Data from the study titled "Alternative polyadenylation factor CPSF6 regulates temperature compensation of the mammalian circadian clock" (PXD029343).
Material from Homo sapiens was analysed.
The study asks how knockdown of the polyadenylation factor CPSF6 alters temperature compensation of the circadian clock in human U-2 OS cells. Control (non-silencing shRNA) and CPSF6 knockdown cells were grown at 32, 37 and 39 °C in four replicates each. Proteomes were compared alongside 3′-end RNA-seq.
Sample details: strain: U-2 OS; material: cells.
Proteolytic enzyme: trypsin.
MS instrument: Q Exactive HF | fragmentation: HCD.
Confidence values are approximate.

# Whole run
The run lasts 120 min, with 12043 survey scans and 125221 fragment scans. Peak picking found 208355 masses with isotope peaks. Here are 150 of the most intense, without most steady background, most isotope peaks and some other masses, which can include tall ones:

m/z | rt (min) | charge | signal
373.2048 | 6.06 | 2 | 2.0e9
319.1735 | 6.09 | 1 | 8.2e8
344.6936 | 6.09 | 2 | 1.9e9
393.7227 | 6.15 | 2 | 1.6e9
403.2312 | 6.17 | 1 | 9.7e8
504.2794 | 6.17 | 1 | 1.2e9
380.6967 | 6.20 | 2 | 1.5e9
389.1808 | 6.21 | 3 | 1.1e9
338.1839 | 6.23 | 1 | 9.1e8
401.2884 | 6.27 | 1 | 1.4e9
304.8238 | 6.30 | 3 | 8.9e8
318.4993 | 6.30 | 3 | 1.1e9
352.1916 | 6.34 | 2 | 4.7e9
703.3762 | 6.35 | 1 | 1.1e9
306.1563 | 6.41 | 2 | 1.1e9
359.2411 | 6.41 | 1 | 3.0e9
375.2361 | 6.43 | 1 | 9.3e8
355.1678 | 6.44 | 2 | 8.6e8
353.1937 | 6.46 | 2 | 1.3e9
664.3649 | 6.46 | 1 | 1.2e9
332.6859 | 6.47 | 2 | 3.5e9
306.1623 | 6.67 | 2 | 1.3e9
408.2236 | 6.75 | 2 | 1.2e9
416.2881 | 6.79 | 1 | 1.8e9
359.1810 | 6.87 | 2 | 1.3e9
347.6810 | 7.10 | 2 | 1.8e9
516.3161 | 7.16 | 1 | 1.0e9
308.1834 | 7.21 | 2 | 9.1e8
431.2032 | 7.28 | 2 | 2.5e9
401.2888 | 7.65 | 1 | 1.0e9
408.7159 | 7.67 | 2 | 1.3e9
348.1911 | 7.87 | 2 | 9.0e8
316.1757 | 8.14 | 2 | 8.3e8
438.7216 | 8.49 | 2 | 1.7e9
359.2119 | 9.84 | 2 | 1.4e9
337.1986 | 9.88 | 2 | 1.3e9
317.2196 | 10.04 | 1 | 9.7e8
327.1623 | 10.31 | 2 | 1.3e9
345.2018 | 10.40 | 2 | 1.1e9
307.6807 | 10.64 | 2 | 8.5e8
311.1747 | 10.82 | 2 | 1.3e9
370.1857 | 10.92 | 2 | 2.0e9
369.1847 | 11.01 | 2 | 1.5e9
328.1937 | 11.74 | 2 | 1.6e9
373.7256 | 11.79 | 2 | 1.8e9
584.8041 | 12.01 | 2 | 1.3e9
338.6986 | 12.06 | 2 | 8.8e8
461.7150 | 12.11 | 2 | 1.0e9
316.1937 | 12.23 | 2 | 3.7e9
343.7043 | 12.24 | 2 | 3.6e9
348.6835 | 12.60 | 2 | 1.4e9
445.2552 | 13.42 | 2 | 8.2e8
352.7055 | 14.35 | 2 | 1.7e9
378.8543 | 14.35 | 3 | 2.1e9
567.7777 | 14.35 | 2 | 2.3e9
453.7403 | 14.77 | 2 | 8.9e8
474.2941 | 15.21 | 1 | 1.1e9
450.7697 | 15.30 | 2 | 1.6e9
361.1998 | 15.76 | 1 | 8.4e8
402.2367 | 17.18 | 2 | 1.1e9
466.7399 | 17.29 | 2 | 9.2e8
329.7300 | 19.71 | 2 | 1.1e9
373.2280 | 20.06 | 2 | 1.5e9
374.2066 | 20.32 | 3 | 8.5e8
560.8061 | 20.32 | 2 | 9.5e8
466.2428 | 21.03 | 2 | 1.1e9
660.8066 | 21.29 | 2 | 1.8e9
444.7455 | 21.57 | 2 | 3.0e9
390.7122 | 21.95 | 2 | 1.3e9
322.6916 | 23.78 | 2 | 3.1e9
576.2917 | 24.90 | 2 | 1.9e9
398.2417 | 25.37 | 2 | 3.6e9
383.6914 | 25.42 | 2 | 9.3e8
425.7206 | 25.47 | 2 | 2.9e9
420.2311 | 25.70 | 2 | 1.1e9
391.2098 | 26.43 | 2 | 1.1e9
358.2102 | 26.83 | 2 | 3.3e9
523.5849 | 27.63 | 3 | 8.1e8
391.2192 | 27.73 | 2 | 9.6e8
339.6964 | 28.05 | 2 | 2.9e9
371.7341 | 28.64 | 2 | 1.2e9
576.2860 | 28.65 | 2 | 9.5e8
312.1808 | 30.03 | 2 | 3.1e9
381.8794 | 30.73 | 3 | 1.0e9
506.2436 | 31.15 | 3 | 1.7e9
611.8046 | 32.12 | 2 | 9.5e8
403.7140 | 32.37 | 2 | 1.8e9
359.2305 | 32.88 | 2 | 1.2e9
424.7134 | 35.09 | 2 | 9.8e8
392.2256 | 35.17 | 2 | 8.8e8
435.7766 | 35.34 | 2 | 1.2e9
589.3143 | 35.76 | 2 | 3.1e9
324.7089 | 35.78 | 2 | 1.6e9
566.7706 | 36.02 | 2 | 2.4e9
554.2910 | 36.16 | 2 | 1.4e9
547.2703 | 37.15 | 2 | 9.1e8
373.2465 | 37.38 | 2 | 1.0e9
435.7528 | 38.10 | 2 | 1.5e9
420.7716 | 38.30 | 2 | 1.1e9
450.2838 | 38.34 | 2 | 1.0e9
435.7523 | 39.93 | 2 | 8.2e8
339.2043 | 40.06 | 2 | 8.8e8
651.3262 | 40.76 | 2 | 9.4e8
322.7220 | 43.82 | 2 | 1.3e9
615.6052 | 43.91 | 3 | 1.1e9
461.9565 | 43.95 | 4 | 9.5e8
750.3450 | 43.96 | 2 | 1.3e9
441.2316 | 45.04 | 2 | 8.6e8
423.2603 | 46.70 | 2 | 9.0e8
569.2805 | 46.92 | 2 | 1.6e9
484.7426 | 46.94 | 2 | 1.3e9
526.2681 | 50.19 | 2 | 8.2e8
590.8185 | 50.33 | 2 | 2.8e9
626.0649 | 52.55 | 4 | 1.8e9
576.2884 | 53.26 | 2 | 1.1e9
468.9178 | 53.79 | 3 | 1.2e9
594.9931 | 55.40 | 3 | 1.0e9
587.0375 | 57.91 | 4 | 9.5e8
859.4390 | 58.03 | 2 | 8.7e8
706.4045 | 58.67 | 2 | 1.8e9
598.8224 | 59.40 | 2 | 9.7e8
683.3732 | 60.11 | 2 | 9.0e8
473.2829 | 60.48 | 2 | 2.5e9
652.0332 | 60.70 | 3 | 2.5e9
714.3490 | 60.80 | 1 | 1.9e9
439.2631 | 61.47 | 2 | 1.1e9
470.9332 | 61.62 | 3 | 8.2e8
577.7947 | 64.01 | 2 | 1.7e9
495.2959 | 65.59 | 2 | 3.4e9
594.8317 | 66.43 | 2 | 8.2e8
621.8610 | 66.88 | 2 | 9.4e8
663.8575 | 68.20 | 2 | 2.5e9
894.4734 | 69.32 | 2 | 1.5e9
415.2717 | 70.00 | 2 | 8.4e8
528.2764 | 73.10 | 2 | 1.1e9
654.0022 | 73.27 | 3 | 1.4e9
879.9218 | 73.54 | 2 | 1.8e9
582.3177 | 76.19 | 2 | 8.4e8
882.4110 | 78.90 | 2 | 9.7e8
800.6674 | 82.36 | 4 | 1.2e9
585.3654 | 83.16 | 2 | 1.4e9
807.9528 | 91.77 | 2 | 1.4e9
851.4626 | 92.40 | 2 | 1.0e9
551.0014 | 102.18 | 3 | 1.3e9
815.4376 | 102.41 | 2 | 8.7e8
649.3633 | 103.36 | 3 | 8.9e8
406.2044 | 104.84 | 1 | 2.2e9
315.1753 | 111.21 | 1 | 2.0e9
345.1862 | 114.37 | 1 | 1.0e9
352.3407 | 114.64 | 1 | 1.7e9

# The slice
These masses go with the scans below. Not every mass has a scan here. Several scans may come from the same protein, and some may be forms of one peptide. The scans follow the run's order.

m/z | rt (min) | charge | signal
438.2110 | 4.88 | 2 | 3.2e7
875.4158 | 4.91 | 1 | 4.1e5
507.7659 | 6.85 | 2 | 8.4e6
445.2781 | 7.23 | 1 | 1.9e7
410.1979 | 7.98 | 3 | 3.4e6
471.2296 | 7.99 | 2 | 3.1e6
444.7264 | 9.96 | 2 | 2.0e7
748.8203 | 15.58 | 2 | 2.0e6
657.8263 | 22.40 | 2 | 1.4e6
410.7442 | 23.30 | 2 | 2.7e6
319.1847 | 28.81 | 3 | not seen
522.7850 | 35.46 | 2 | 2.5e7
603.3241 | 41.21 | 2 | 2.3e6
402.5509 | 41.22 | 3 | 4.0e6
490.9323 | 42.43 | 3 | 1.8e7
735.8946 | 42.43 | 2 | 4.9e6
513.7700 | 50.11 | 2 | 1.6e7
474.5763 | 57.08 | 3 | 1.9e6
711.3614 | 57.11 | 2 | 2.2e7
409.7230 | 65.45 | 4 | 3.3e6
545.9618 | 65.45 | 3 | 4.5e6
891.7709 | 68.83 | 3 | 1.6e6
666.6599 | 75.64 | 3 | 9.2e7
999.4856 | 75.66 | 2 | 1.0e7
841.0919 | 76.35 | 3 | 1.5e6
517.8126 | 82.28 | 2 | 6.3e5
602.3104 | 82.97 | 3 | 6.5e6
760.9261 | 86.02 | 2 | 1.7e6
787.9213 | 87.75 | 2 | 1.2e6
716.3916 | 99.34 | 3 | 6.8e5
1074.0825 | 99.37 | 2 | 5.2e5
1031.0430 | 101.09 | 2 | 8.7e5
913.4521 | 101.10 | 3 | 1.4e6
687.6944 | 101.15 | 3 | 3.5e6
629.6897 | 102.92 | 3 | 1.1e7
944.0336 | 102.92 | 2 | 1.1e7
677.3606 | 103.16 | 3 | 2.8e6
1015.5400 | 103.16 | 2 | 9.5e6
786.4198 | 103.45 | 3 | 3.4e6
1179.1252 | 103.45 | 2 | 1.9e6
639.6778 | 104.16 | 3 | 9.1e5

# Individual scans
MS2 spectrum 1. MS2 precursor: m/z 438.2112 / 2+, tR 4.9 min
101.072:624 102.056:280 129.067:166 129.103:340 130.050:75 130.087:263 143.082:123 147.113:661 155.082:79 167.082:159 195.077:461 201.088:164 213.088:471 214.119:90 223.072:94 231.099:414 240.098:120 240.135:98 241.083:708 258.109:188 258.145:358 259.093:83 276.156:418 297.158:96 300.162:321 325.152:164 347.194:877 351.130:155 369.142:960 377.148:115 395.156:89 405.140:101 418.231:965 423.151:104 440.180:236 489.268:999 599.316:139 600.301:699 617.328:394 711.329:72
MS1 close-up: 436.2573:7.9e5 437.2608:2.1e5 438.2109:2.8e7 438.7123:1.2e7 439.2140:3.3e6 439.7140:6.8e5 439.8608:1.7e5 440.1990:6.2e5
First choice: EEQAAAEK
Confidence: very strong
Source protein: Small ribosomal subunit protein uS2 (RPSA, P08865) (or a close relative)
Labelled peaks: [(101.072, "Q immonium"), (102.056, "a1"), (129.103, "y1-H2O"), (130.087, "y1-NH3"), (143.082, "int(AA)"), (147.113, "y1"), (201.088, "int(AE)"), (214.119, "int(AAA)"), (231.099, "a2"), (240.098, "int(EQ-H2O)"), (241.083, "b2-H2O"), (258.109, "int(EQ)"), (258.145, "y2-H2O"), (259.093, "b2"), (276.156, "y2"), (300.162, "y6-H2O²⁺"), (347.194, "y3"), (369.142, "b3-H2O"), (418.231, "y4"), (440.180, "b4-H2O"), (489.268, "y5"), (599.316, "y6-H2O"), (600.301, "y6-NH3"), (617.328, "y6")]

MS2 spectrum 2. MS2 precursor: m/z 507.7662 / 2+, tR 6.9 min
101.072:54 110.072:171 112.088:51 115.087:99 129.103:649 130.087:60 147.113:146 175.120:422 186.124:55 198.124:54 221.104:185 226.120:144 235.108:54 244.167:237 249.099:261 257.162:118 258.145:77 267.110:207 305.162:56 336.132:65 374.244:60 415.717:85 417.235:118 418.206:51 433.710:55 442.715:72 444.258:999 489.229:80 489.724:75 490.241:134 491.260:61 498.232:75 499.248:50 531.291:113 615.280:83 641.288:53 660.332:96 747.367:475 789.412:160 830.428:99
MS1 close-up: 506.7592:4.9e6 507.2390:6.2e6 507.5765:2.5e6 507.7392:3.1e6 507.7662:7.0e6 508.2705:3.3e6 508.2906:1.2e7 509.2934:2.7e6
First choice: PQNTAEVQK
Confidence: weak
Source protein: Poliovirus receptor (PVR, P15151), if the peptide is right
Labelled peaks: [(101.072, "Q immonium"), (129.103, "y1-H2O"), (130.087, "y1-NH3"), (147.113, "y1"), (198.124, "a2"), (226.120, "b2"), (257.162, "y2-H2O"), (258.145, "y2-NH3"), (374.244, "y3"), (499.248, "precursor-NH3²⁺"), (641.288, "b6"), (789.412, "y7")]

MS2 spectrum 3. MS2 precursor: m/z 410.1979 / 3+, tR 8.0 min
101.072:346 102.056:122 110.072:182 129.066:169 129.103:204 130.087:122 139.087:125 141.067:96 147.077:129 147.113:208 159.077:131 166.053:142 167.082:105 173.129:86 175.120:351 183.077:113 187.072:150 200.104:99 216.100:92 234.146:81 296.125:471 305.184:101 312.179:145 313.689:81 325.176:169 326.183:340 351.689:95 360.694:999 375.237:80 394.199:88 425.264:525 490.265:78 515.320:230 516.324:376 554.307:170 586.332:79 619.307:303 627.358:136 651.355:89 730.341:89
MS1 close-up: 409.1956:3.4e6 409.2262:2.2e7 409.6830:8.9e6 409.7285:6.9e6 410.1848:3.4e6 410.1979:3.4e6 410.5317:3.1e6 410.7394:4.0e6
First choice: no peptide assigned

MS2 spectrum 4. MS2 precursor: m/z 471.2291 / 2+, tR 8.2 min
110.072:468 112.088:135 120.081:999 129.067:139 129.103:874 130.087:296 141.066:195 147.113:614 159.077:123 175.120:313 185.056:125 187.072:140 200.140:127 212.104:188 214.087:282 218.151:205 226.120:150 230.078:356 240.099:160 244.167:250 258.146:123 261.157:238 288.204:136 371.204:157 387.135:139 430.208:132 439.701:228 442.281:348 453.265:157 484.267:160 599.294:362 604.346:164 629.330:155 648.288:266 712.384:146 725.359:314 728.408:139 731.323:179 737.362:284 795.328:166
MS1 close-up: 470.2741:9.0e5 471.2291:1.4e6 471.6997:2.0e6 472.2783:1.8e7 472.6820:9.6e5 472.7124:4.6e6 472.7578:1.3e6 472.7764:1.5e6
First choice: NN[Deamidated]IDTHAR
Confidence: weak
Next best: N[Deamidated]NIDTHAR, weak
Positional isomers that this scan does not fully resolve.
Source protein: Nardilysin (NRDC, O43847)
Labelled peaks (top candidate): [(110.072, "H immonium"), (112.088, "R-NH3 immonium"), (175.120, "y1"), (230.078, "b2"), (484.267, "y4"), (599.294, "y5"), (712.384, "y6")]

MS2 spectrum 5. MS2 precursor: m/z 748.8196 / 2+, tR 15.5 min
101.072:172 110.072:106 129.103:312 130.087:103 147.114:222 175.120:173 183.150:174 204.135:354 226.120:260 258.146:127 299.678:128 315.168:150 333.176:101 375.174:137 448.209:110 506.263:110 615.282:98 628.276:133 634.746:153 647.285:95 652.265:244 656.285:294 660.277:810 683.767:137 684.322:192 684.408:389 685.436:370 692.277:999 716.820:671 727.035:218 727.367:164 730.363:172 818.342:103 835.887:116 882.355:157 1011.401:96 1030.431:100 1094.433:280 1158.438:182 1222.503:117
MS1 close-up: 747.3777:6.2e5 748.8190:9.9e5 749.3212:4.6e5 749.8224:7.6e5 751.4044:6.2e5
First choice: LPQM[Oxidation]ETEGM[Oxidation]DEGK
Confidence: very strong
Source protein: E3 ubiquitin-protein ligase UBR4 (UBR4, Q5T4S7)
Labelled peaks: [(101.072, "Q immonium"), (129.103, "y1-H2O"), (130.087, "y1-NH3"), (147.114, "y1"), (183.150, "a2"), (204.135, "y2"), (315.168, "y3-H2O"), (333.176, "y3"), (448.209, "y4"), (615.282, "b5"), (634.746, "y11-H2O²⁺"), (652.265, "y6"), (660.277, "y12-CH4SO²⁺"), (683.767, "y12-NH3²⁺"), (692.277, "y12²⁺"), (716.820, "precursor-CH4SO²⁺"), (882.355, "y8"), (1011.401, "y9"), (1094.433, "y10-CH4SO"), (1158.438, "y10"), (1222.503, "y11-CH4SO")]

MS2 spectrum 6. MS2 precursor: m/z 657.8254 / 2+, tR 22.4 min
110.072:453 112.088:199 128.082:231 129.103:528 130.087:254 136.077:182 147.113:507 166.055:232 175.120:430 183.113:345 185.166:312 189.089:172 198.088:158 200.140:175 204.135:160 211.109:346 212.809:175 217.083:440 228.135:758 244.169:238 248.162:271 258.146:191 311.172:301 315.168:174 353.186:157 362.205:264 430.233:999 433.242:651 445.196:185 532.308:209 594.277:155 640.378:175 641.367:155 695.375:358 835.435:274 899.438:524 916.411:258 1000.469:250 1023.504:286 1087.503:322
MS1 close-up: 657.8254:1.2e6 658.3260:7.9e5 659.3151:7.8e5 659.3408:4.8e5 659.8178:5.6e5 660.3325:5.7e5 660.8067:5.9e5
First choice: LNSTGM[Oxidation]YVANTK
Confidence: very strong
Source protein: E3 ubiquitin-protein ligase UBR4 (UBR4, Q5T4S7)
Labelled peaks: [(129.103, "y1-H2O"), (130.087, "y1-NH3"), (136.077, "Y immonium"), (147.113, "y1"), (189.089, "int(ST)"), (200.140, "a2"), (211.109, "b2-NH3"), (228.135, "b2"), (248.162, "y2"), (315.168, "b3"), (362.205, "y3"), (433.242, "y4"), (532.308, "y5"), (695.375, "y6"), (835.435, "y8-CH4SO"), (899.438, "y8")]

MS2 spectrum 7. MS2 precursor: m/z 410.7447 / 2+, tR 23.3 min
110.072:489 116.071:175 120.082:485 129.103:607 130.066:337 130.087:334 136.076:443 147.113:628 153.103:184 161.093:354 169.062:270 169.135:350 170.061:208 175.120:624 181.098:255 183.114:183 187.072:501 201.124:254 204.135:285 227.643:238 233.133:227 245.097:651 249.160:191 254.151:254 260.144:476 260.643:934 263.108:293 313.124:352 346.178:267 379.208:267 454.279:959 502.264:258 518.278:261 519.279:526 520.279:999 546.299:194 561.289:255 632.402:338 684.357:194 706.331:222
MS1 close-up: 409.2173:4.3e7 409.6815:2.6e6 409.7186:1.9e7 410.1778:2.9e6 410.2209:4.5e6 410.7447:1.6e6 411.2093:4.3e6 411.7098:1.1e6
First choice: TSATLTVK
Confidence: weak
Next best: TSSVISVK, very weak
The fragments do not clearly separate these candidates.
Labelled peaks (top candidate): [(129.103, "y1-H2O"), (130.087, "y1-NH3"), (147.113, "y1"), (161.093, "a2"), (632.402, "y6")]

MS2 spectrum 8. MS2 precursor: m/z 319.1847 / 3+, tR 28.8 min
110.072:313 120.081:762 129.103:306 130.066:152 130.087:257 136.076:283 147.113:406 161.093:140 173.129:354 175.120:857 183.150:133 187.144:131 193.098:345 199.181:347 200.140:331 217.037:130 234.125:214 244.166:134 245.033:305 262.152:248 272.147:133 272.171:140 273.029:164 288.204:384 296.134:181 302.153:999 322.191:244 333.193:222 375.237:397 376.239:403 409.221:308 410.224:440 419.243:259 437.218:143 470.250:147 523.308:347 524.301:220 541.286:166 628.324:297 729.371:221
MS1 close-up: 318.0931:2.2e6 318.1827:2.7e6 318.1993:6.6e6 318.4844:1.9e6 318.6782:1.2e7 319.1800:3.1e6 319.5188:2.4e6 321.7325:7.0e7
First choice: LITSAHWK
Confidence: very strong
Source protein: E3 ubiquitin-protein ligase UBR4 (UBR4, Q5T4S7)
Labelled peaks: [(110.072, "H immonium"), (129.103, "y1-H2O"), (130.087, "y1-NH3"), (147.113, "y1"), (199.181, "a2"), (333.193, "y2"), (470.250, "y3"), (541.286, "y4"), (628.324, "y5"), (729.371, "y6")]

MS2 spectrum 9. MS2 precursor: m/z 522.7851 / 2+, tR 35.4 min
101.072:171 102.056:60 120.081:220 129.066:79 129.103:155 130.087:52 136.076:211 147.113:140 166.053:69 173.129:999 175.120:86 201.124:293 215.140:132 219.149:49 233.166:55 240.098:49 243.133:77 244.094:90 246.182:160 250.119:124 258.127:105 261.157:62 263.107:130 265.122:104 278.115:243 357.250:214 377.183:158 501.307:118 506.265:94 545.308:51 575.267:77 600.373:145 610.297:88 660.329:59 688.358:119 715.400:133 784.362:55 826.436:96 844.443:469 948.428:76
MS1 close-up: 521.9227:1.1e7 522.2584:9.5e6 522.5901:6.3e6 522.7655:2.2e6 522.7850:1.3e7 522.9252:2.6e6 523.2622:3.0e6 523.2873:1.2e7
First choice: TVEDVGSPLK
Confidence: very strong
Source protein: Integrin alpha-3 (ITGA3, P26006)
Labelled peaks: [(102.056, "E immonium"), (129.103, "y1-H2O"), (130.087, "y1-NH3"), (147.113, "y1"), (173.129, "a2"), (201.124, "b2"), (357.250, "y3"), (501.307, "y5"), (600.373, "y6"), (715.400, "y7"), (826.436, "y8-H2O"), (844.443, "y8")]

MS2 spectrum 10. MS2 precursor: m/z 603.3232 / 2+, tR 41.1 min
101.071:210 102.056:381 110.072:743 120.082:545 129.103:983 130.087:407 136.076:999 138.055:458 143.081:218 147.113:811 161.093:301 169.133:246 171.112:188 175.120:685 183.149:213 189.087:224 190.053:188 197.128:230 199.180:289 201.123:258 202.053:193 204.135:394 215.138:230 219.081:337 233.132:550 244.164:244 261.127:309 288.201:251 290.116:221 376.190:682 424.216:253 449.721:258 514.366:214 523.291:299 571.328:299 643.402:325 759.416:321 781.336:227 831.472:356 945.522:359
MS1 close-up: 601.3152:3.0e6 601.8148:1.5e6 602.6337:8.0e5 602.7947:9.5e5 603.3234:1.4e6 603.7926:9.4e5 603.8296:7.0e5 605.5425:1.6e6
First choice: M[Oxidation]LSVHVVGYGK
Confidence: very strong
Source protein: Nardilysin (NRDC, O43847)
Labelled peaks: [(110.072, "H immonium"), (129.103, "y1-H2O"), (130.087, "y1-NH3"), (136.076, "Y immonium"), (147.113, "y1"), (197.128, "b2-CH4SO"), (204.135, "y2"), (233.132, "a2"), (261.127, "b2"), (424.216, "y4"), (523.291, "y5"), (759.416, "y7"), (945.522, "y9")]

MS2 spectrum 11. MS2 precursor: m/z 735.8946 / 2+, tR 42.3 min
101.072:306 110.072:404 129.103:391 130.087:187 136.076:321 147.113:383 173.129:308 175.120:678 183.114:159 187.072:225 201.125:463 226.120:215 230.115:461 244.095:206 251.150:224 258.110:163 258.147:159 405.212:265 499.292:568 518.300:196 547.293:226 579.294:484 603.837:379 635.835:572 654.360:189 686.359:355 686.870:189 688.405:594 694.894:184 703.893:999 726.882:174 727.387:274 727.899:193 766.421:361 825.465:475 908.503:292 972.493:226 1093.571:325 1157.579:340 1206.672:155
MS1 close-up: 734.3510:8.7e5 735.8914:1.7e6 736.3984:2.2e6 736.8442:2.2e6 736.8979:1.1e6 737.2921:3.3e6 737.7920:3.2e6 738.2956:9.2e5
First choice: VTLGQM[Oxidation]HGLLTER
Confidence: very strong
Source protein: [Pyruvate dehydrogenase [acetyl-transferring]]-phosphatase 1, mitochondrial (PDP1, Q9P0J1)
Labelled peaks: [(101.072, "Q immonium"), (110.072, "H immonium"), (173.129, "a2"), (175.120, "y1"), (183.114, "b2-H2O"), (201.125, "b2"), (405.212, "y3"), (499.292, "b5"), (518.300, "y4"), (547.293, "y10-CH4SO²⁺"), (579.294, "y10²⁺"), (603.837, "y11-CH4SO²⁺"), (635.835, "y11²⁺"), (654.360, "y12-CH4SO²⁺"), (686.359, "y12²⁺"), (688.405, "y6"), (703.893, "precursor-CH4SO²⁺"), (726.882, "precursor-H2O²⁺"), (727.387, "precursor-NH3²⁺"), (825.465, "y7"), (908.503, "y8-CH4SO"), (972.493, "y8"), (1157.579, "y10"), (1206.672, "y11-CH4SO")]

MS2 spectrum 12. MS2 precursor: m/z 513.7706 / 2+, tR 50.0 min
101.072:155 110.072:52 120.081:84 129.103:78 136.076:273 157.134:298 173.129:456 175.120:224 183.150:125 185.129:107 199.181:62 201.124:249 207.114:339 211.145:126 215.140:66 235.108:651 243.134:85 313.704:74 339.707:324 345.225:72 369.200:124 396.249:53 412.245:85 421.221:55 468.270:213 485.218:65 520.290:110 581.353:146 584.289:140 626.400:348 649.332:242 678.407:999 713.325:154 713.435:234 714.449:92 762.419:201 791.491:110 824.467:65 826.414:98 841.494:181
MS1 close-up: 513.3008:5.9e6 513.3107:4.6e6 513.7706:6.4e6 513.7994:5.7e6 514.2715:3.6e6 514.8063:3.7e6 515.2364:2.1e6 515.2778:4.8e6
First choice: SLIEVYM[Oxidation]R
Confidence: very strong
Source protein: Alpha-N-acetylgalactosaminidase (NAGA, P17050)
Labelled peaks: [(136.076, "Y immonium"), (173.129, "a2"), (175.120, "y1"), (201.124, "b2"), (421.221, "y3-CH4SO"), (485.218, "y3"), (520.290, "y4-CH4SO"), (584.289, "y4"), (649.332, "y5-CH4SO"), (713.325, "y5"), (762.419, "y6-CH4SO"), (826.414, "y6")]

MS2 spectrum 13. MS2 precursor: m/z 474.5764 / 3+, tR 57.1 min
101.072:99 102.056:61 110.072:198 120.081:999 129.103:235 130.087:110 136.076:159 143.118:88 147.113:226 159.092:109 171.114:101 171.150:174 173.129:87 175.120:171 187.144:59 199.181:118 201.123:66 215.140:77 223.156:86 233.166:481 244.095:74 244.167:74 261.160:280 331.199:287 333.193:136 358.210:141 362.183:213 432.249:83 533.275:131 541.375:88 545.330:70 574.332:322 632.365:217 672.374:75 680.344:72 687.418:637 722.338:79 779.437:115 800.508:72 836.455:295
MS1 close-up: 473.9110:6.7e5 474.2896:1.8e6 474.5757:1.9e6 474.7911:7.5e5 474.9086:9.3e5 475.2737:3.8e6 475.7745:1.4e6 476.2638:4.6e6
First choice: VVQDAQTFAEWK
Confidence: strong
Source protein: Alpha-N-acetylgalactosaminidase (NAGA, P17050)
Labelled peaks: [(101.072, "Q immonium"), (102.056, "E immonium"), (120.081, "F immonium"), (129.103, "y1-H2O"), (130.087, "y1-NH3"), (147.113, "y1"), (159.092, "W immonium"), (171.150, "a2"), (333.193, "y2"), (533.275, "y4"), (680.344, "y5")]
Probable co-eluting peptide: LGFSLTPSK, charge 2, m/z 475.27; its peaks: b2 171.114, y3 331.199, y4 432.249, y5 545.330, y6 632.365, y8 836.455

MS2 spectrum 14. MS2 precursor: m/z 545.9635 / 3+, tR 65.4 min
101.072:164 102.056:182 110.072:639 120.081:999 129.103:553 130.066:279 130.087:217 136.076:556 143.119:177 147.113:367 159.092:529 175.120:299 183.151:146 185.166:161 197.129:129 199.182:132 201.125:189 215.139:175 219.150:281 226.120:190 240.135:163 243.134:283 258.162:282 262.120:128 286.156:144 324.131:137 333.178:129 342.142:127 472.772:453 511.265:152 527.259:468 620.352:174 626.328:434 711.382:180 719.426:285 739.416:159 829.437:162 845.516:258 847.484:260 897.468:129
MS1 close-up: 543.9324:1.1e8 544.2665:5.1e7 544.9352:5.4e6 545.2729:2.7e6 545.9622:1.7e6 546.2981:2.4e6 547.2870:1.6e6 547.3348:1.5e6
First choice: PLHYISWLVGHEGK
Confidence: very strong
Source protein: Nardilysin (NRDC, O43847)
Labelled peaks: [(102.056, "E immonium"), (110.072, "H immonium"), (129.103, "y1-H2O"), (130.087, "y1-NH3"), (136.076, "Y immonium"), (147.113, "y1"), (159.092, "W immonium"), (183.151, "a2"), (324.131, "int(GHE)"), (333.178, "y3"), (511.265, "b4"), (527.259, "y5"), (626.328, "y6"), (711.382, "b6"), (739.416, "y7"), (897.468, "b7")]

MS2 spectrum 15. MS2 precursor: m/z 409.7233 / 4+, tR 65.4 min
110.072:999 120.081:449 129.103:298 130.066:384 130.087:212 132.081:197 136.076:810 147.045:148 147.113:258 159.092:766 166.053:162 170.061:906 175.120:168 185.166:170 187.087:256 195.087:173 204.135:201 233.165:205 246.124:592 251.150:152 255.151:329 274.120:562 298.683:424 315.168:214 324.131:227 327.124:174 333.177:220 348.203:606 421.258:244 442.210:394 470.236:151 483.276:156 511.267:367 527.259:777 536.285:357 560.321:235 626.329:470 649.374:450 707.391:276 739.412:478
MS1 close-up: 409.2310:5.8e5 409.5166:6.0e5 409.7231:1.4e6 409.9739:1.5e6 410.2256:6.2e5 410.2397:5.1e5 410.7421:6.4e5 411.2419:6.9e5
The same neutral mass as scan 14, in a different charge state and at about the same time. The peaks in common include scan 14's b4, y1, y3, y5, y6 and y7.
First choice: PLHYISWLVGHEGK
Confidence: very strong
Source protein: Nardilysin (NRDC, O43847)
Labelled peaks: [(110.072, "H immonium"), (129.103, "y1-H2O"), (130.087, "y1-NH3"), (136.076, "Y immonium"), (147.113, "y1"), (159.092, "W immonium"), (195.087, "int(GH)"), (204.135, "y2"), (246.124, "int(SW-CO)"), (251.150, "int(LH)"), (274.120, "int(SW)"), (315.168, "y3-H2O"), (324.131, "int(GHE)"), (333.177, "y3"), (348.203, "b3"), (470.236, "y4"), (483.276, "a4"), (511.267, "b4"), (527.259, "y5"), (626.329, "y6"), (739.412, "y7")]

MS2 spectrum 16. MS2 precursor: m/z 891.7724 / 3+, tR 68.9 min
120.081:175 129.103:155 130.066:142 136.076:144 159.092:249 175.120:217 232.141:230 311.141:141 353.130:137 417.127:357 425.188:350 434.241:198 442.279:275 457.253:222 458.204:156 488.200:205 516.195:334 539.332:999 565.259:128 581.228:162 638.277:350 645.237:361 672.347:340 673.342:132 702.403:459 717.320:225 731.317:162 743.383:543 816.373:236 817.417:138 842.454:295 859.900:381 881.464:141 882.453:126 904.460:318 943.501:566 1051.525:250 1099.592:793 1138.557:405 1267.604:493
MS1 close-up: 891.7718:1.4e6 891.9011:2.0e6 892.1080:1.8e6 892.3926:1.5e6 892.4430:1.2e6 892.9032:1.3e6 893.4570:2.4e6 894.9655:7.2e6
First choice: NDPGHHIIEDM[Oxidation]WLGVTVASQGPAGR
Confidence: strong
Source protein: Integrin alpha-3 (ITGA3, P26006)
Labelled peaks: [(159.092, "W immonium"), (175.120, "y1"), (232.141, "y2"), (457.253, "y5"), (638.277, "b11²⁺"), (672.347, "y7"), (731.317, "b12²⁺"), (743.383, "y8"), (816.373, "b14²⁺"), (842.454, "y9"), (943.501, "y10"), (1099.592, "y12")]

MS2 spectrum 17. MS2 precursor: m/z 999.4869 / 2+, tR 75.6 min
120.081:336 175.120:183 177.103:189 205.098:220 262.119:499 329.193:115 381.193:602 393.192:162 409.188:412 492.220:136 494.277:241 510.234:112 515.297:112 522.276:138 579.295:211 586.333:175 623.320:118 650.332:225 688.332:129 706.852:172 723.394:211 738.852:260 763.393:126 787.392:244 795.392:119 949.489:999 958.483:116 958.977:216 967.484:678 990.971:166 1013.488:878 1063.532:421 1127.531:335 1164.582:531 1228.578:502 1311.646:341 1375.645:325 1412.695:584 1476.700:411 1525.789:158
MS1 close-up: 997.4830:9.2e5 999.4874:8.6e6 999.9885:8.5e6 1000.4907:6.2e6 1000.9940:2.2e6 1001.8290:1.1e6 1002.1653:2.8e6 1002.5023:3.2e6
First choice: GFGFITFTNPEHASVAM[Oxidation]R
Confidence: very strong
Source protein: RNA-binding protein 3 (RBM3, P98179)
Labelled peaks: [(120.081, "F immonium"), (175.120, "y1"), (177.103, "a2"), (205.098, "b2"), (262.119, "b3"), (329.193, "y3-CH4SO"), (381.193, "a4"), (393.192, "y3"), (409.188, "b4"), (494.277, "a5"), (515.297, "y5-CH4SO"), (522.276, "b5"), (579.295, "y5"), (586.333, "y6-CH4SO"), (623.320, "b6"), (650.332, "y6"), (688.332, "y12²⁺"), (706.852, "y13-CH4SO²⁺"), (723.394, "y7-CH4SO"), (738.852, "y13²⁺"), (763.393, "y14-CH4SO²⁺"), (787.392, "y7"), (795.392, "y14²⁺"), (949.489, "y9-CH4SO"), (967.484, "precursor-CH4SO²⁺"), (990.971, "precursor-NH3²⁺"), (1013.488, "y9"), (1063.532, "y10-CH4SO"), (1127.531, "y10"), (1164.582, "y11-CH4SO"), (1228.578, "y11"), (1311.646, "y12-CH4SO"), (1375.645, "y12"), (1412.695, "y13-CH4SO"), (1476.700, "y13"), (1525.789, "y14-CH4SO")]

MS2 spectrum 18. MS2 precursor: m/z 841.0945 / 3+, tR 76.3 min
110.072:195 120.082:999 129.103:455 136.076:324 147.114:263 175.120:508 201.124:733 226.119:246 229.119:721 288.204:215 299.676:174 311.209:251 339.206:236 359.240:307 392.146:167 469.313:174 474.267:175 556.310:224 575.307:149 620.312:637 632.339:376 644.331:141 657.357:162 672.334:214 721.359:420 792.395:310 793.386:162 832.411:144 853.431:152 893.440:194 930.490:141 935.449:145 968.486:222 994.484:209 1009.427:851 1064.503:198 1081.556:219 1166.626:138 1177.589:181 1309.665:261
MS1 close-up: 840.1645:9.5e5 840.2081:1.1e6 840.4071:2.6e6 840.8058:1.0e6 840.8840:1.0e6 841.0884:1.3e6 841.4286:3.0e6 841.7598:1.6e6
First choice: DLLN[Deamidated]GVKPQDIDFATTATPTQM[Oxidation]K
Confidence: moderate
Source protein: CCA tRNA nucleotidyltransferase 1, mitochondrial (TRNT1, Q96Q11), if the peptide is right
Labelled peaks: [(120.082, "F immonium"), (129.103, "y1-H2O"), (147.114, "y1"), (201.124, "a2"), (226.119, "int(PQ)"), (229.119, "b2"), (556.310, "y5-CH4SO"), (620.312, "y5"), (657.357, "y6-CH4SO"), (721.359, "y6"), (792.395, "y7"), (893.440, "y8"), (930.490, "y9-CH4SO"), (994.484, "y9"), (1081.556, "b10"), (1309.665, "b12")]

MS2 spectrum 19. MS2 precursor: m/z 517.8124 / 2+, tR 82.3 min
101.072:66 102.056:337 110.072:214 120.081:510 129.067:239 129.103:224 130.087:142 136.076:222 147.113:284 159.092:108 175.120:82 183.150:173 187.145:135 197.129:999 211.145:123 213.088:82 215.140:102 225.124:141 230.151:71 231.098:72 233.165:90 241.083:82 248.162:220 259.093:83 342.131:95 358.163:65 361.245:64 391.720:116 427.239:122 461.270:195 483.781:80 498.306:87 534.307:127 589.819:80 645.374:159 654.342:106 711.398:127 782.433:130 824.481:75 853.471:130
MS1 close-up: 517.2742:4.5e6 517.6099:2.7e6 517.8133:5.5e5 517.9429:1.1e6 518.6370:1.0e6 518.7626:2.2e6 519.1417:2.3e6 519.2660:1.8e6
First choice: LPILQWHK
Confidence: very strong
Source protein: [Pyruvate dehydrogenase [acetyl-transferring]]-phosphatase 1, mitochondrial (PDP1, Q9P0J1)
Labelled peaks: [(101.072, "Q immonium"), (110.072, "H immonium"), (129.103, "y1-H2O"), (130.087, "y1-NH3"), (147.113, "y1"), (159.092, "W immonium"), (183.150, "a2"), (211.145, "b2"), (461.270, "y7²⁺"), (711.398, "y5"), (824.481, "y6")]

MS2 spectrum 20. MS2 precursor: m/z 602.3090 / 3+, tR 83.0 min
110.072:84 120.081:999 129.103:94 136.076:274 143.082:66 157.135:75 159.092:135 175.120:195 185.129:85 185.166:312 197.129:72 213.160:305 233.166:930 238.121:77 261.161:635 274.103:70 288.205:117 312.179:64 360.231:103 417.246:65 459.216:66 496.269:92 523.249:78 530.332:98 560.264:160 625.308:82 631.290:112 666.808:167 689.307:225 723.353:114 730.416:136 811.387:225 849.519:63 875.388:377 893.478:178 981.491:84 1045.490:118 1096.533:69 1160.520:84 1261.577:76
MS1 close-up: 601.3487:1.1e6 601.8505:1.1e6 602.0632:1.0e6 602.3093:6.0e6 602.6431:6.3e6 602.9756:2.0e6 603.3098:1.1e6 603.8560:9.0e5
First choice: FLVLATDGLWETM[Oxidation]HR
Confidence: very strong
Source protein: [Pyruvate dehydrogenase [acetyl-transferring]]-phosphatase 1, mitochondrial (PDP1, Q9P0J1)
Labelled peaks: [(110.072, "H immonium"), (120.081, "F immonium"), (157.135, "int(LA-CO)"), (159.092, "W immonium"), (175.120, "y1"), (185.129, "int(LA)"), (185.166, "int(LV-CO)"), (213.160, "int(LV)"), (233.166, "a2"), (261.161, "b2"), (274.103, "int(TDG)"), (312.179, "y2"), (360.231, "b3"), (459.216, "y3"), (496.269, "y4-CH4SO"), (523.249, "y8²⁺"), (560.264, "y4"), (625.308, "y5-CH4SO"), (631.290, "y10²⁺"), (666.808, "y11²⁺"), (689.307, "y5"), (723.353, "y12²⁺"), (811.387, "y6-CH4SO"), (875.388, "y6"), (981.491, "y8-CH4SO"), (1045.490, "y8"), (1160.520, "y9"), (1261.577, "y10")]
Probable co-eluting peptide: AAVPSGASTGIYEALELR, charge 3, m/z 602.32; its peaks: b2 143.082, y2 288.205, y3 417.246, y4 530.332, y6 730.416, y7 893.478

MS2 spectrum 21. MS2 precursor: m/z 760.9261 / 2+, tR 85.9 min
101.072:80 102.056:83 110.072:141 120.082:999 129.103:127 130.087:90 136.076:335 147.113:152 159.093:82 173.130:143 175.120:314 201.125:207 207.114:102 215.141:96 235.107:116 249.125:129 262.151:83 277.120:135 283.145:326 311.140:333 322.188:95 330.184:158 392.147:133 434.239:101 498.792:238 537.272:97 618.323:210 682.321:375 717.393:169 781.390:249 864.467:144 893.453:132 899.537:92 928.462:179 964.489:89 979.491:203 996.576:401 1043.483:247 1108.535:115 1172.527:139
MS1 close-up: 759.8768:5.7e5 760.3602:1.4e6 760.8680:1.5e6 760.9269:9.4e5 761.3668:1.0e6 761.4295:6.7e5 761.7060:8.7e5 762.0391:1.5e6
First choice: FYLTPPQVN[Deamidated]SILK
Confidence: weak
Next best: FYLTPPQ[Deamidated]VNSILK, very weak
Positional isomers that this scan does not fully resolve.
Source protein: [Pyruvate dehydrogenase [acetyl-transferring]]-phosphatase 1, mitochondrial (PDP1, Q9P0J1), if the peptide is right
Labelled peaks (top candidate): [(101.072, "Q immonium"), (120.082, "F immonium"), (129.103, "y1-H2O"), (130.087, "y1-NH3"), (136.076, "Y immonium"), (147.113, "y1"), (283.145, "a2"), (311.140, "b2"), (498.792, "y9²⁺"), (537.272, "int(PPQVN[Deamidated])"), (996.576, "y9")]

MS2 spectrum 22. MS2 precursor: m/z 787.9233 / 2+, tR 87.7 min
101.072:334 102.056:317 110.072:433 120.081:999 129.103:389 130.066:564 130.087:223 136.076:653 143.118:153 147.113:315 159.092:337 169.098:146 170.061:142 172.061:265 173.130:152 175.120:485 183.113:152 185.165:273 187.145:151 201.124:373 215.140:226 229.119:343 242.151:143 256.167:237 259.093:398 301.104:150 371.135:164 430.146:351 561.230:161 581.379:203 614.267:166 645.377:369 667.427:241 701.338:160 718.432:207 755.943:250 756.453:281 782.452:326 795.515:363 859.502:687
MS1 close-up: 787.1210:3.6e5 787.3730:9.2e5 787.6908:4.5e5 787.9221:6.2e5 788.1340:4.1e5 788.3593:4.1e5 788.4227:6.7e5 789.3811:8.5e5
First choice: WAQFFIHPLM[Oxidation]IR
Confidence: weak
Source protein: Nardilysin (NRDC, O43847), if the peptide is right
Labelled peaks: [(101.072, "Q immonium"), (110.072, "H immonium"), (120.081, "F immonium"), (159.092, "W immonium"), (175.120, "y1"), (581.379, "y5-CH4SO"), (645.377, "y5"), (718.432, "y6-CH4SO")]

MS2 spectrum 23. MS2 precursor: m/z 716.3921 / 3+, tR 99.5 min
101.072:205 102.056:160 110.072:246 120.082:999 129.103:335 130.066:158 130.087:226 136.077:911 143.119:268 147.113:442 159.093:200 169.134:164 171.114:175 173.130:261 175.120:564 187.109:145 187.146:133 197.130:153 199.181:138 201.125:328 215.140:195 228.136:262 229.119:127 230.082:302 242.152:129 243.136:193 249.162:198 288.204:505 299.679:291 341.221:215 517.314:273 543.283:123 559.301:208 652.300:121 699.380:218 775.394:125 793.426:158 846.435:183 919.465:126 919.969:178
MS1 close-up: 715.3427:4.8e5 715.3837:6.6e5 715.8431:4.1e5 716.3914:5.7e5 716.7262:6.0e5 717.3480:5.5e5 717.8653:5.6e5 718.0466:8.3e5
First choice: LNLFIGASVDPAGVTM[Oxidation]IDAVK
Confidence: strong
Source protein: E3 ubiquitin-protein ligase UBR4 (UBR4, Q5T4S7)
Labelled peaks: [(120.082, "F immonium"), (129.103, "y1-H2O"), (130.087, "y1-NH3"), (147.113, "y1"), (228.136, "b2"), (242.152, "int(IGA)"), (341.221, "b3"), (559.301, "y11²⁺"), (775.394, "y7-H2O"), (793.426, "y7")]

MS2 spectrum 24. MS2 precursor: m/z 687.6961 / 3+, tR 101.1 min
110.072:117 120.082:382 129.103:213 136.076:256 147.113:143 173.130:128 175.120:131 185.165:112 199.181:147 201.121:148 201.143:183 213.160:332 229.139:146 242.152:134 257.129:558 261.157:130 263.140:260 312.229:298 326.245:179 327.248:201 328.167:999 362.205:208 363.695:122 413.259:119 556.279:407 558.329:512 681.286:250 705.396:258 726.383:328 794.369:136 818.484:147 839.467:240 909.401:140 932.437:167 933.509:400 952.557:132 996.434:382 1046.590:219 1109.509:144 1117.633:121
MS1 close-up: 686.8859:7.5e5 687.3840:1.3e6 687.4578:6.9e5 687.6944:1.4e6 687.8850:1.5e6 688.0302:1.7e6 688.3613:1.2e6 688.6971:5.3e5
First choice: LQN[Deamidated]GLQALLISDLSNM[Oxidation]EGK
Confidence: strong
Source protein: Nardilysin (NRDC, O43847)
Labelled peaks: [(129.103, "y1-H2O"), (147.113, "y1"), (242.152, "b2"), (681.286, "y6"), (726.383, "b7"), (794.369, "y7"), (839.467, "b8"), (909.401, "y8"), (932.437, "y9-CH4SO"), (952.557, "b9"), (996.434, "y9"), (1109.509, "y10")]

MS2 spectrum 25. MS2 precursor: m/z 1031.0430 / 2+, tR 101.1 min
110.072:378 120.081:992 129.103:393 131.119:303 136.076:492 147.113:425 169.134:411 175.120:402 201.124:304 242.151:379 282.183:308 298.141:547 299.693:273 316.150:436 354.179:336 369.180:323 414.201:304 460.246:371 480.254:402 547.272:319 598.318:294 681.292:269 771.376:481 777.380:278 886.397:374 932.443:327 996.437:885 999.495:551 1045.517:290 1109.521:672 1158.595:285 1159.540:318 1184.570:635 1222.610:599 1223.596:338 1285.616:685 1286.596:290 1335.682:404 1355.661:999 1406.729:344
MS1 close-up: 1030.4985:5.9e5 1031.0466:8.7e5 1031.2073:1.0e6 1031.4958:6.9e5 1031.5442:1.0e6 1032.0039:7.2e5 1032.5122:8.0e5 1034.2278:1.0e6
Same neutral mass as scan 24, in a different charge state and at about the same time. Shared peaks include scan 24's b2, y1, y6, y9 and y10.
First choice: LQN[Deamidated]GLQALLISDLSNM[Oxidation]EGK
Confidence: strong
Next best: LQNGLQALLISDLSNM[Oxidation]EGK via the M+1 peak, very weak
Deamidation and a 13C precursor both add about 1 Da.
Source protein: Nardilysin (NRDC, O43847)
Labelled peaks (top candidate): [(129.103, "y1-H2O"), (147.113, "y1"), (242.151, "b2"), (316.150, "y3-NH3"), (414.201, "b4"), (681.292, "y6"), (932.443, "y9-CH4SO"), (996.437, "y9"), (1045.517, "y10-CH4SO"), (1109.521, "y10"), (1222.610, "y11"), (1335.682, "y12"), (1406.729, "y13")]

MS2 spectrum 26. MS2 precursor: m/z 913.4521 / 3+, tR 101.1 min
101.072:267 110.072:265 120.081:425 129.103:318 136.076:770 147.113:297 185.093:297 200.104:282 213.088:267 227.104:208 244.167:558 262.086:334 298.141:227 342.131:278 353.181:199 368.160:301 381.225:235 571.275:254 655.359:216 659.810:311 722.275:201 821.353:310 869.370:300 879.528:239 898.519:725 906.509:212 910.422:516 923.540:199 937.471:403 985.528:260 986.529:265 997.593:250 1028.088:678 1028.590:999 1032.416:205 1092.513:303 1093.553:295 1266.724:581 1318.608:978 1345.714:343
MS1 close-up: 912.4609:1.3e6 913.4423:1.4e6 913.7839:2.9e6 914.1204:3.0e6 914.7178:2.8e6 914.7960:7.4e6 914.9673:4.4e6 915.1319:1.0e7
First choice: DPEDQGNLYIGYTM[Oxidation]QVGSFILHPK
Confidence: strong
Source protein: Integrin alpha-3 (ITGA3, P26006)
Labelled peaks: [(101.072, "Q immonium"), (110.072, "H immonium"), (120.081, "F immonium"), (129.103, "y1-H2O"), (136.076, "Y immonium"), (147.113, "y1"), (185.093, "a2"), (213.088, "b2"), (244.167, "y2"), (342.131, "b3"), (381.225, "y3"), (869.370, "b8"), (898.519, "y8"), (997.593, "y9")]

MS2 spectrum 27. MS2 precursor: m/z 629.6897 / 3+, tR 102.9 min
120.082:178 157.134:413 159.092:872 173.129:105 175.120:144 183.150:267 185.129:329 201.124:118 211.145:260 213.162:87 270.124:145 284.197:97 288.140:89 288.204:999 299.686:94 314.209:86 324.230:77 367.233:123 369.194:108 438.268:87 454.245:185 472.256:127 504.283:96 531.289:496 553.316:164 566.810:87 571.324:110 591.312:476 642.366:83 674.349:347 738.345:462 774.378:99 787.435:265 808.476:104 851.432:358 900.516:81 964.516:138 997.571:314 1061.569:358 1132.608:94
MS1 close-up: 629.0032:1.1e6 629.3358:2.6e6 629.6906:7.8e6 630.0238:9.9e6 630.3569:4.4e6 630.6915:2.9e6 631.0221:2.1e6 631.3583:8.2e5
First choice: ALWTVLAAPLLM[Oxidation]STDLR
Confidence: very strong
Source protein: Alpha-N-acetylgalactosaminidase (NAGA, P17050)
Labelled peaks: [(157.134, "a2"), (159.092, "W immonium"), (173.129, "int(TV-CO)"), (175.120, "y1"), (183.150, "int(PL-CO)"), (185.129, "b2"), (201.124, "int(TV)"), (211.145, "int(PL)"), (213.162, "int(VL)"), (284.197, "int(VLA)"), (288.204, "y2"), (314.209, "int(TVL)"), (324.230, "int(PLL)"), (454.245, "b4-H2O"), (472.256, "b4"), (504.283, "y4"), (531.289, "y9²⁺"), (553.316, "b5-H2O"), (566.810, "y10²⁺"), (571.324, "b5"), (591.312, "y5"), (674.349, "y6-CH4SO"), (738.345, "y6"), (787.435, "y7-CH4SO"), (808.476, "b8-H2O"), (851.432, "y7"), (900.516, "y8-CH4SO"), (964.516, "y8"), (997.571, "y9-CH4SO"), (1061.569, "y9"), (1132.608, "y10")]

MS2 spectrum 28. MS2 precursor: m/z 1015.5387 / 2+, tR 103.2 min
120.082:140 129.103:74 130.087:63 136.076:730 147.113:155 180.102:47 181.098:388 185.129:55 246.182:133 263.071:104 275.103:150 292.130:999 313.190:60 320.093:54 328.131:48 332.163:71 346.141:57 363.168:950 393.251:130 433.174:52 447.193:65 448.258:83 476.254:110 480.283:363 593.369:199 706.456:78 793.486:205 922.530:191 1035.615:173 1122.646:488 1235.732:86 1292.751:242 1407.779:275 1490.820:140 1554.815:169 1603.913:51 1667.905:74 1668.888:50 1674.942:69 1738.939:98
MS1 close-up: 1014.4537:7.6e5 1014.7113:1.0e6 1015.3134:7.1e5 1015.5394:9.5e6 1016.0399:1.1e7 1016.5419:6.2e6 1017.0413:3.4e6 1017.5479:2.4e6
First choice: YQALM[Oxidation]DGLSLESLLSFVK
Confidence: very strong
Source protein: Nardilysin (NRDC, O43847)
Labelled peaks: [(120.082, "F immonium"), (129.103, "y1-H2O"), (130.087, "y1-NH3"), (136.076, "Y immonium"), (147.113, "y1"), (185.129, "int(AL)"), (246.182, "y2"), (263.071, "int(M[Oxidation]D)"), (275.103, "b2-NH3"), (292.130, "b2"), (313.190, "int(QAL)"), (320.093, "int(M[Oxidation]DG)"), (332.163, "int(ALM[Oxidation])"), (346.141, "b3-NH3"), (363.168, "b3"), (393.251, "y3"), (433.174, "int(LM[Oxidation]DG)"), (447.193, "int(ALM[Oxidation]D)"), (448.258, "a4"), (476.254, "b4"), (480.283, "y4"), (593.369, "y5"), (706.456, "y6"), (793.486, "y7"), (922.530, "y8"), (1035.615, "y9"), (1122.646, "y10"), (1235.732, "y11"), (1292.751, "y12"), (1407.779, "y13"), (1490.820, "y14-CH4SO"), (1554.815, "y14"), (1667.905, "y15"), (1674.942, "y16-CH4SO"), (1738.939, "y16")]

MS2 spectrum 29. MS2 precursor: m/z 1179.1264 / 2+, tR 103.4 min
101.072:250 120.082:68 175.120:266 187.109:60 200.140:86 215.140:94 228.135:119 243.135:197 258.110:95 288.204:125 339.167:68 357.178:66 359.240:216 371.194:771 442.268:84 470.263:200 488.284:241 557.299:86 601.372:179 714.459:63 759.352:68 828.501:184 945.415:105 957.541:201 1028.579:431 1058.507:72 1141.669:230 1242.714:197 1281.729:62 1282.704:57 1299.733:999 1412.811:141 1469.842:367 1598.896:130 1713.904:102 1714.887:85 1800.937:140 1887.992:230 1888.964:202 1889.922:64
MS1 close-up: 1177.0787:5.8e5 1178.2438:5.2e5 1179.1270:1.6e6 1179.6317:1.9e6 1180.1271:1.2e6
First choice: LEQVSSDEGIGTLAENLLEALR
Confidence: very strong
Source protein: E3 ubiquitin-protein ligase UBR4 (UBR4, Q5T4S7)
Labelled peaks: [(101.072, "Q immonium"), (175.120, "y1"), (187.109, "int(VS)"), (200.140, "int(QV-CO)"), (215.140, "a2"), (228.135, "int(QV)"), (243.135, "b2"), (258.110, "int(EQ)"), (288.204, "y2"), (339.167, "int(EQV-H2O)"), (357.178, "int(EQV)"), (359.240, "y3"), (371.194, "b3"), (442.268, "a4"), (470.263, "b4"), (488.284, "y4"), (557.299, "b5"), (601.372, "y5"), (714.459, "y6"), (759.352, "b7"), (828.501, "y7"), (945.415, "b9"), (957.541, "y8"), (1028.579, "y9"), (1058.507, "b10"), (1141.669, "y10"), (1242.714, "y11"), (1281.729, "y12-H2O"), (1282.704, "y12-NH3"), (1299.733, "y12"), (1412.811, "y13"), (1469.842, "y14"), (1598.896, "y15"), (1713.904, "y16"), (1800.937, "y17"), (1887.992, "y18")]

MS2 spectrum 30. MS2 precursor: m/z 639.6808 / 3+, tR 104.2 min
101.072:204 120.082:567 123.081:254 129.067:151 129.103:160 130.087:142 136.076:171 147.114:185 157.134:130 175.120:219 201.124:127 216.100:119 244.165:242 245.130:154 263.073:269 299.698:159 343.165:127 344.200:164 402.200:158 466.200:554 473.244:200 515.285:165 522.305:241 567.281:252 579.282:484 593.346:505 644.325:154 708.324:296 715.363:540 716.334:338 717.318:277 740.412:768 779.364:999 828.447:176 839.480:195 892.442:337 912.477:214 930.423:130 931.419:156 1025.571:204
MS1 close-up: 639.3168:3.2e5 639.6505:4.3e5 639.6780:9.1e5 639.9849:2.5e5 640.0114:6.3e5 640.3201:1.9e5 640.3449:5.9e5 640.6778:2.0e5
First choice: GALDNLLSQLIAELGM[Oxidation]DK
Confidence: strong
Source protein: E3 ubiquitin-protein ligase UBR4 (UBR4, Q5T4S7)
Labelled peaks: [(101.072, "a2"), (129.067, "b2"), (129.103, "y1-H2O"), (130.087, "y1-NH3"), (147.114, "y1"), (343.165, "int(LDN)"), (402.200, "y4-CH4SO"), (466.200, "y4"), (515.285, "y5-CH4SO"), (567.281, "b6-NH3"), (579.282, "y5"), (644.325, "y6-CH4SO"), (708.324, "y6"), (715.363, "y7-CH4SO"), (779.364, "y7"), (828.447, "y8-CH4SO"), (892.442, "y8"), (912.477, "b9"), (1025.571, "b10")]

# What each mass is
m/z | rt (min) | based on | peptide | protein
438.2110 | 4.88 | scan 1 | EEQAAAEK | RPSA (or a close relative)
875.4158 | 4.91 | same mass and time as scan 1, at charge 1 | EEQAAAEK | RPSA (or a close relative)
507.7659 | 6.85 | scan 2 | PQNTAEVQK (uncertain) | PVR, if the peptide is right
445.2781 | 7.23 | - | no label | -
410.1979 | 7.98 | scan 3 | no label | -
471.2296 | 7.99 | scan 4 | NN[Deamidated]IDTHAR (site uncertain) | NRDC
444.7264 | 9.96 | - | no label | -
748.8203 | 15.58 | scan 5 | LPQM[Oxidation]ETEGM[Oxidation]DEGK | UBR4
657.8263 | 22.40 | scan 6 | LNSTGM[Oxidation]YVANTK | UBR4
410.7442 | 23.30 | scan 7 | TSATLTVK (only a guess) | -
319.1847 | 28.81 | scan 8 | LITSAHWK | UBR4
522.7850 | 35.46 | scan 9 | TVEDVGSPLK | ITGA3
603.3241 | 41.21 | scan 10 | M[Oxidation]LSVHVVGYGK | NRDC
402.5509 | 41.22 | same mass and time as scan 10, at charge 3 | M[Oxidation]LSVHVVGYGK | NRDC
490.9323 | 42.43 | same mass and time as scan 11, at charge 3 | VTLGQM[Oxidation]HGLLTER | PDP1
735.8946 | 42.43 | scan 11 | VTLGQM[Oxidation]HGLLTER | PDP1
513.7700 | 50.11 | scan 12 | SLIEVYM[Oxidation]R | NAGA
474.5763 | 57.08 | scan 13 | VVQDAQTFAEWK | NAGA
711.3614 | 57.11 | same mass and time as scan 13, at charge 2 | VVQDAQTFAEWK | NAGA
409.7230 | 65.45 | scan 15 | PLHYISWLVGHEGK | NRDC
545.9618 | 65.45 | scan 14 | PLHYISWLVGHEGK | NRDC
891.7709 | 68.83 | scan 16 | NDPGHHIIEDM[Oxidation]WLGVTVASQGPAGR | ITGA3
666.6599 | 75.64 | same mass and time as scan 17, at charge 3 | GFGFITFTNPEHASVAM[Oxidation]R | RBM3
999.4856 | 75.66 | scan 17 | GFGFITFTNPEHASVAM[Oxidation]R | RBM3
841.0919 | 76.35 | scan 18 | DLLN[Deamidated]GVKPQDIDFATTATPTQM[Oxidation]K (uncertain) | TRNT1, if the peptide is right
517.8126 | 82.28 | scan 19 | LPILQWHK | PDP1
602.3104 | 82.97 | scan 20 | FLVLATDGLWETM[Oxidation]HR | PDP1
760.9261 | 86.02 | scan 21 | FYLTPPQVN[Deamidated]SILK (uncertain) | PDP1, if the peptide is right
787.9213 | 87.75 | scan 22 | WAQFFIHPLM[Oxidation]IR (uncertain) | NRDC, if the peptide is right
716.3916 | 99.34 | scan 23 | LNLFIGASVDPAGVTM[Oxidation]IDAVK | UBR4
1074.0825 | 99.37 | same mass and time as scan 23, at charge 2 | LNLFIGASVDPAGVTM[Oxidation]IDAVK | UBR4
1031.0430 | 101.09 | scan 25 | LQN[Deamidated]GLQALLISDLSNM[Oxidation]EGK | NRDC
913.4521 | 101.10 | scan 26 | DPEDQGNLYIGYTM[Oxidation]QVGSFILHPK | ITGA3
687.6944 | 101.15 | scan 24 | LQN[Deamidated]GLQALLISDLSNM[Oxidation]EGK | NRDC
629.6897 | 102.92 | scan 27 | ALWTVLAAPLLM[Oxidation]STDLR | NAGA
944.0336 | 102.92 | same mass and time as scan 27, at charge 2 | ALWTVLAAPLLM[Oxidation]STDLR | NAGA
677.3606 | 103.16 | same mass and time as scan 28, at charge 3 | YQALM[Oxidation]DGLSLESLLSFVK | NRDC
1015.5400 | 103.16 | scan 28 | YQALM[Oxidation]DGLSLESLLSFVK | NRDC
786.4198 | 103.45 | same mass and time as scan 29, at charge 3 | LEQVSSDEGIGTLAENLLEALR | UBR4
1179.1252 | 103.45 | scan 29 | LEQVSSDEGIGTLAENLLEALR | UBR4
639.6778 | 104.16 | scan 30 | GALDNLLSQLIAELGM[Oxidation]DK | UBR4

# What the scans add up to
- Scans 4, 10, 14, 15, 24, 25 and 28: 5 peptides of Nardilysin (NRDC, O43847). These scans cover residues 118-136, 358-365, 457-470, 832-849 and 1082-1092 of its 1151 residues. Scan 22 may belong here too.
- Scans 5, 6, 8, 23, 29 and 30: 6 peptides of E3 ubiquitin-protein ligase UBR4 (UBR4, Q5T4S7). These scans cover residues 2321-2332, 2401-2421, 2596-2608, 3019-3036, 4190-4197 and 4751-4772 of its 5183 residues.
- Scans 9, 16 and 26: 3 peptides of Integrin alpha-3 (ITGA3, P26006). These scans cover residues 112-136, 241-264 and 787-796 of its 1051 residues.
- Scans 11, 19 and 20: 3 peptides of [Pyruvate dehydrogenase [acetyl-transferring]]-phosphatase 1, mitochondrial (PDP1, Q9P0J1). These scans cover residues 187-194, 412-426 and 453-465 of its 537 residues. Scan 21 may belong here too.
- Scans 12, 13 and 27: 3 peptides of Alpha-N-acetylgalactosaminidase (NAGA, P17050). These scans cover residues 138-149, 271-287 and 322-329 of its 411 residues.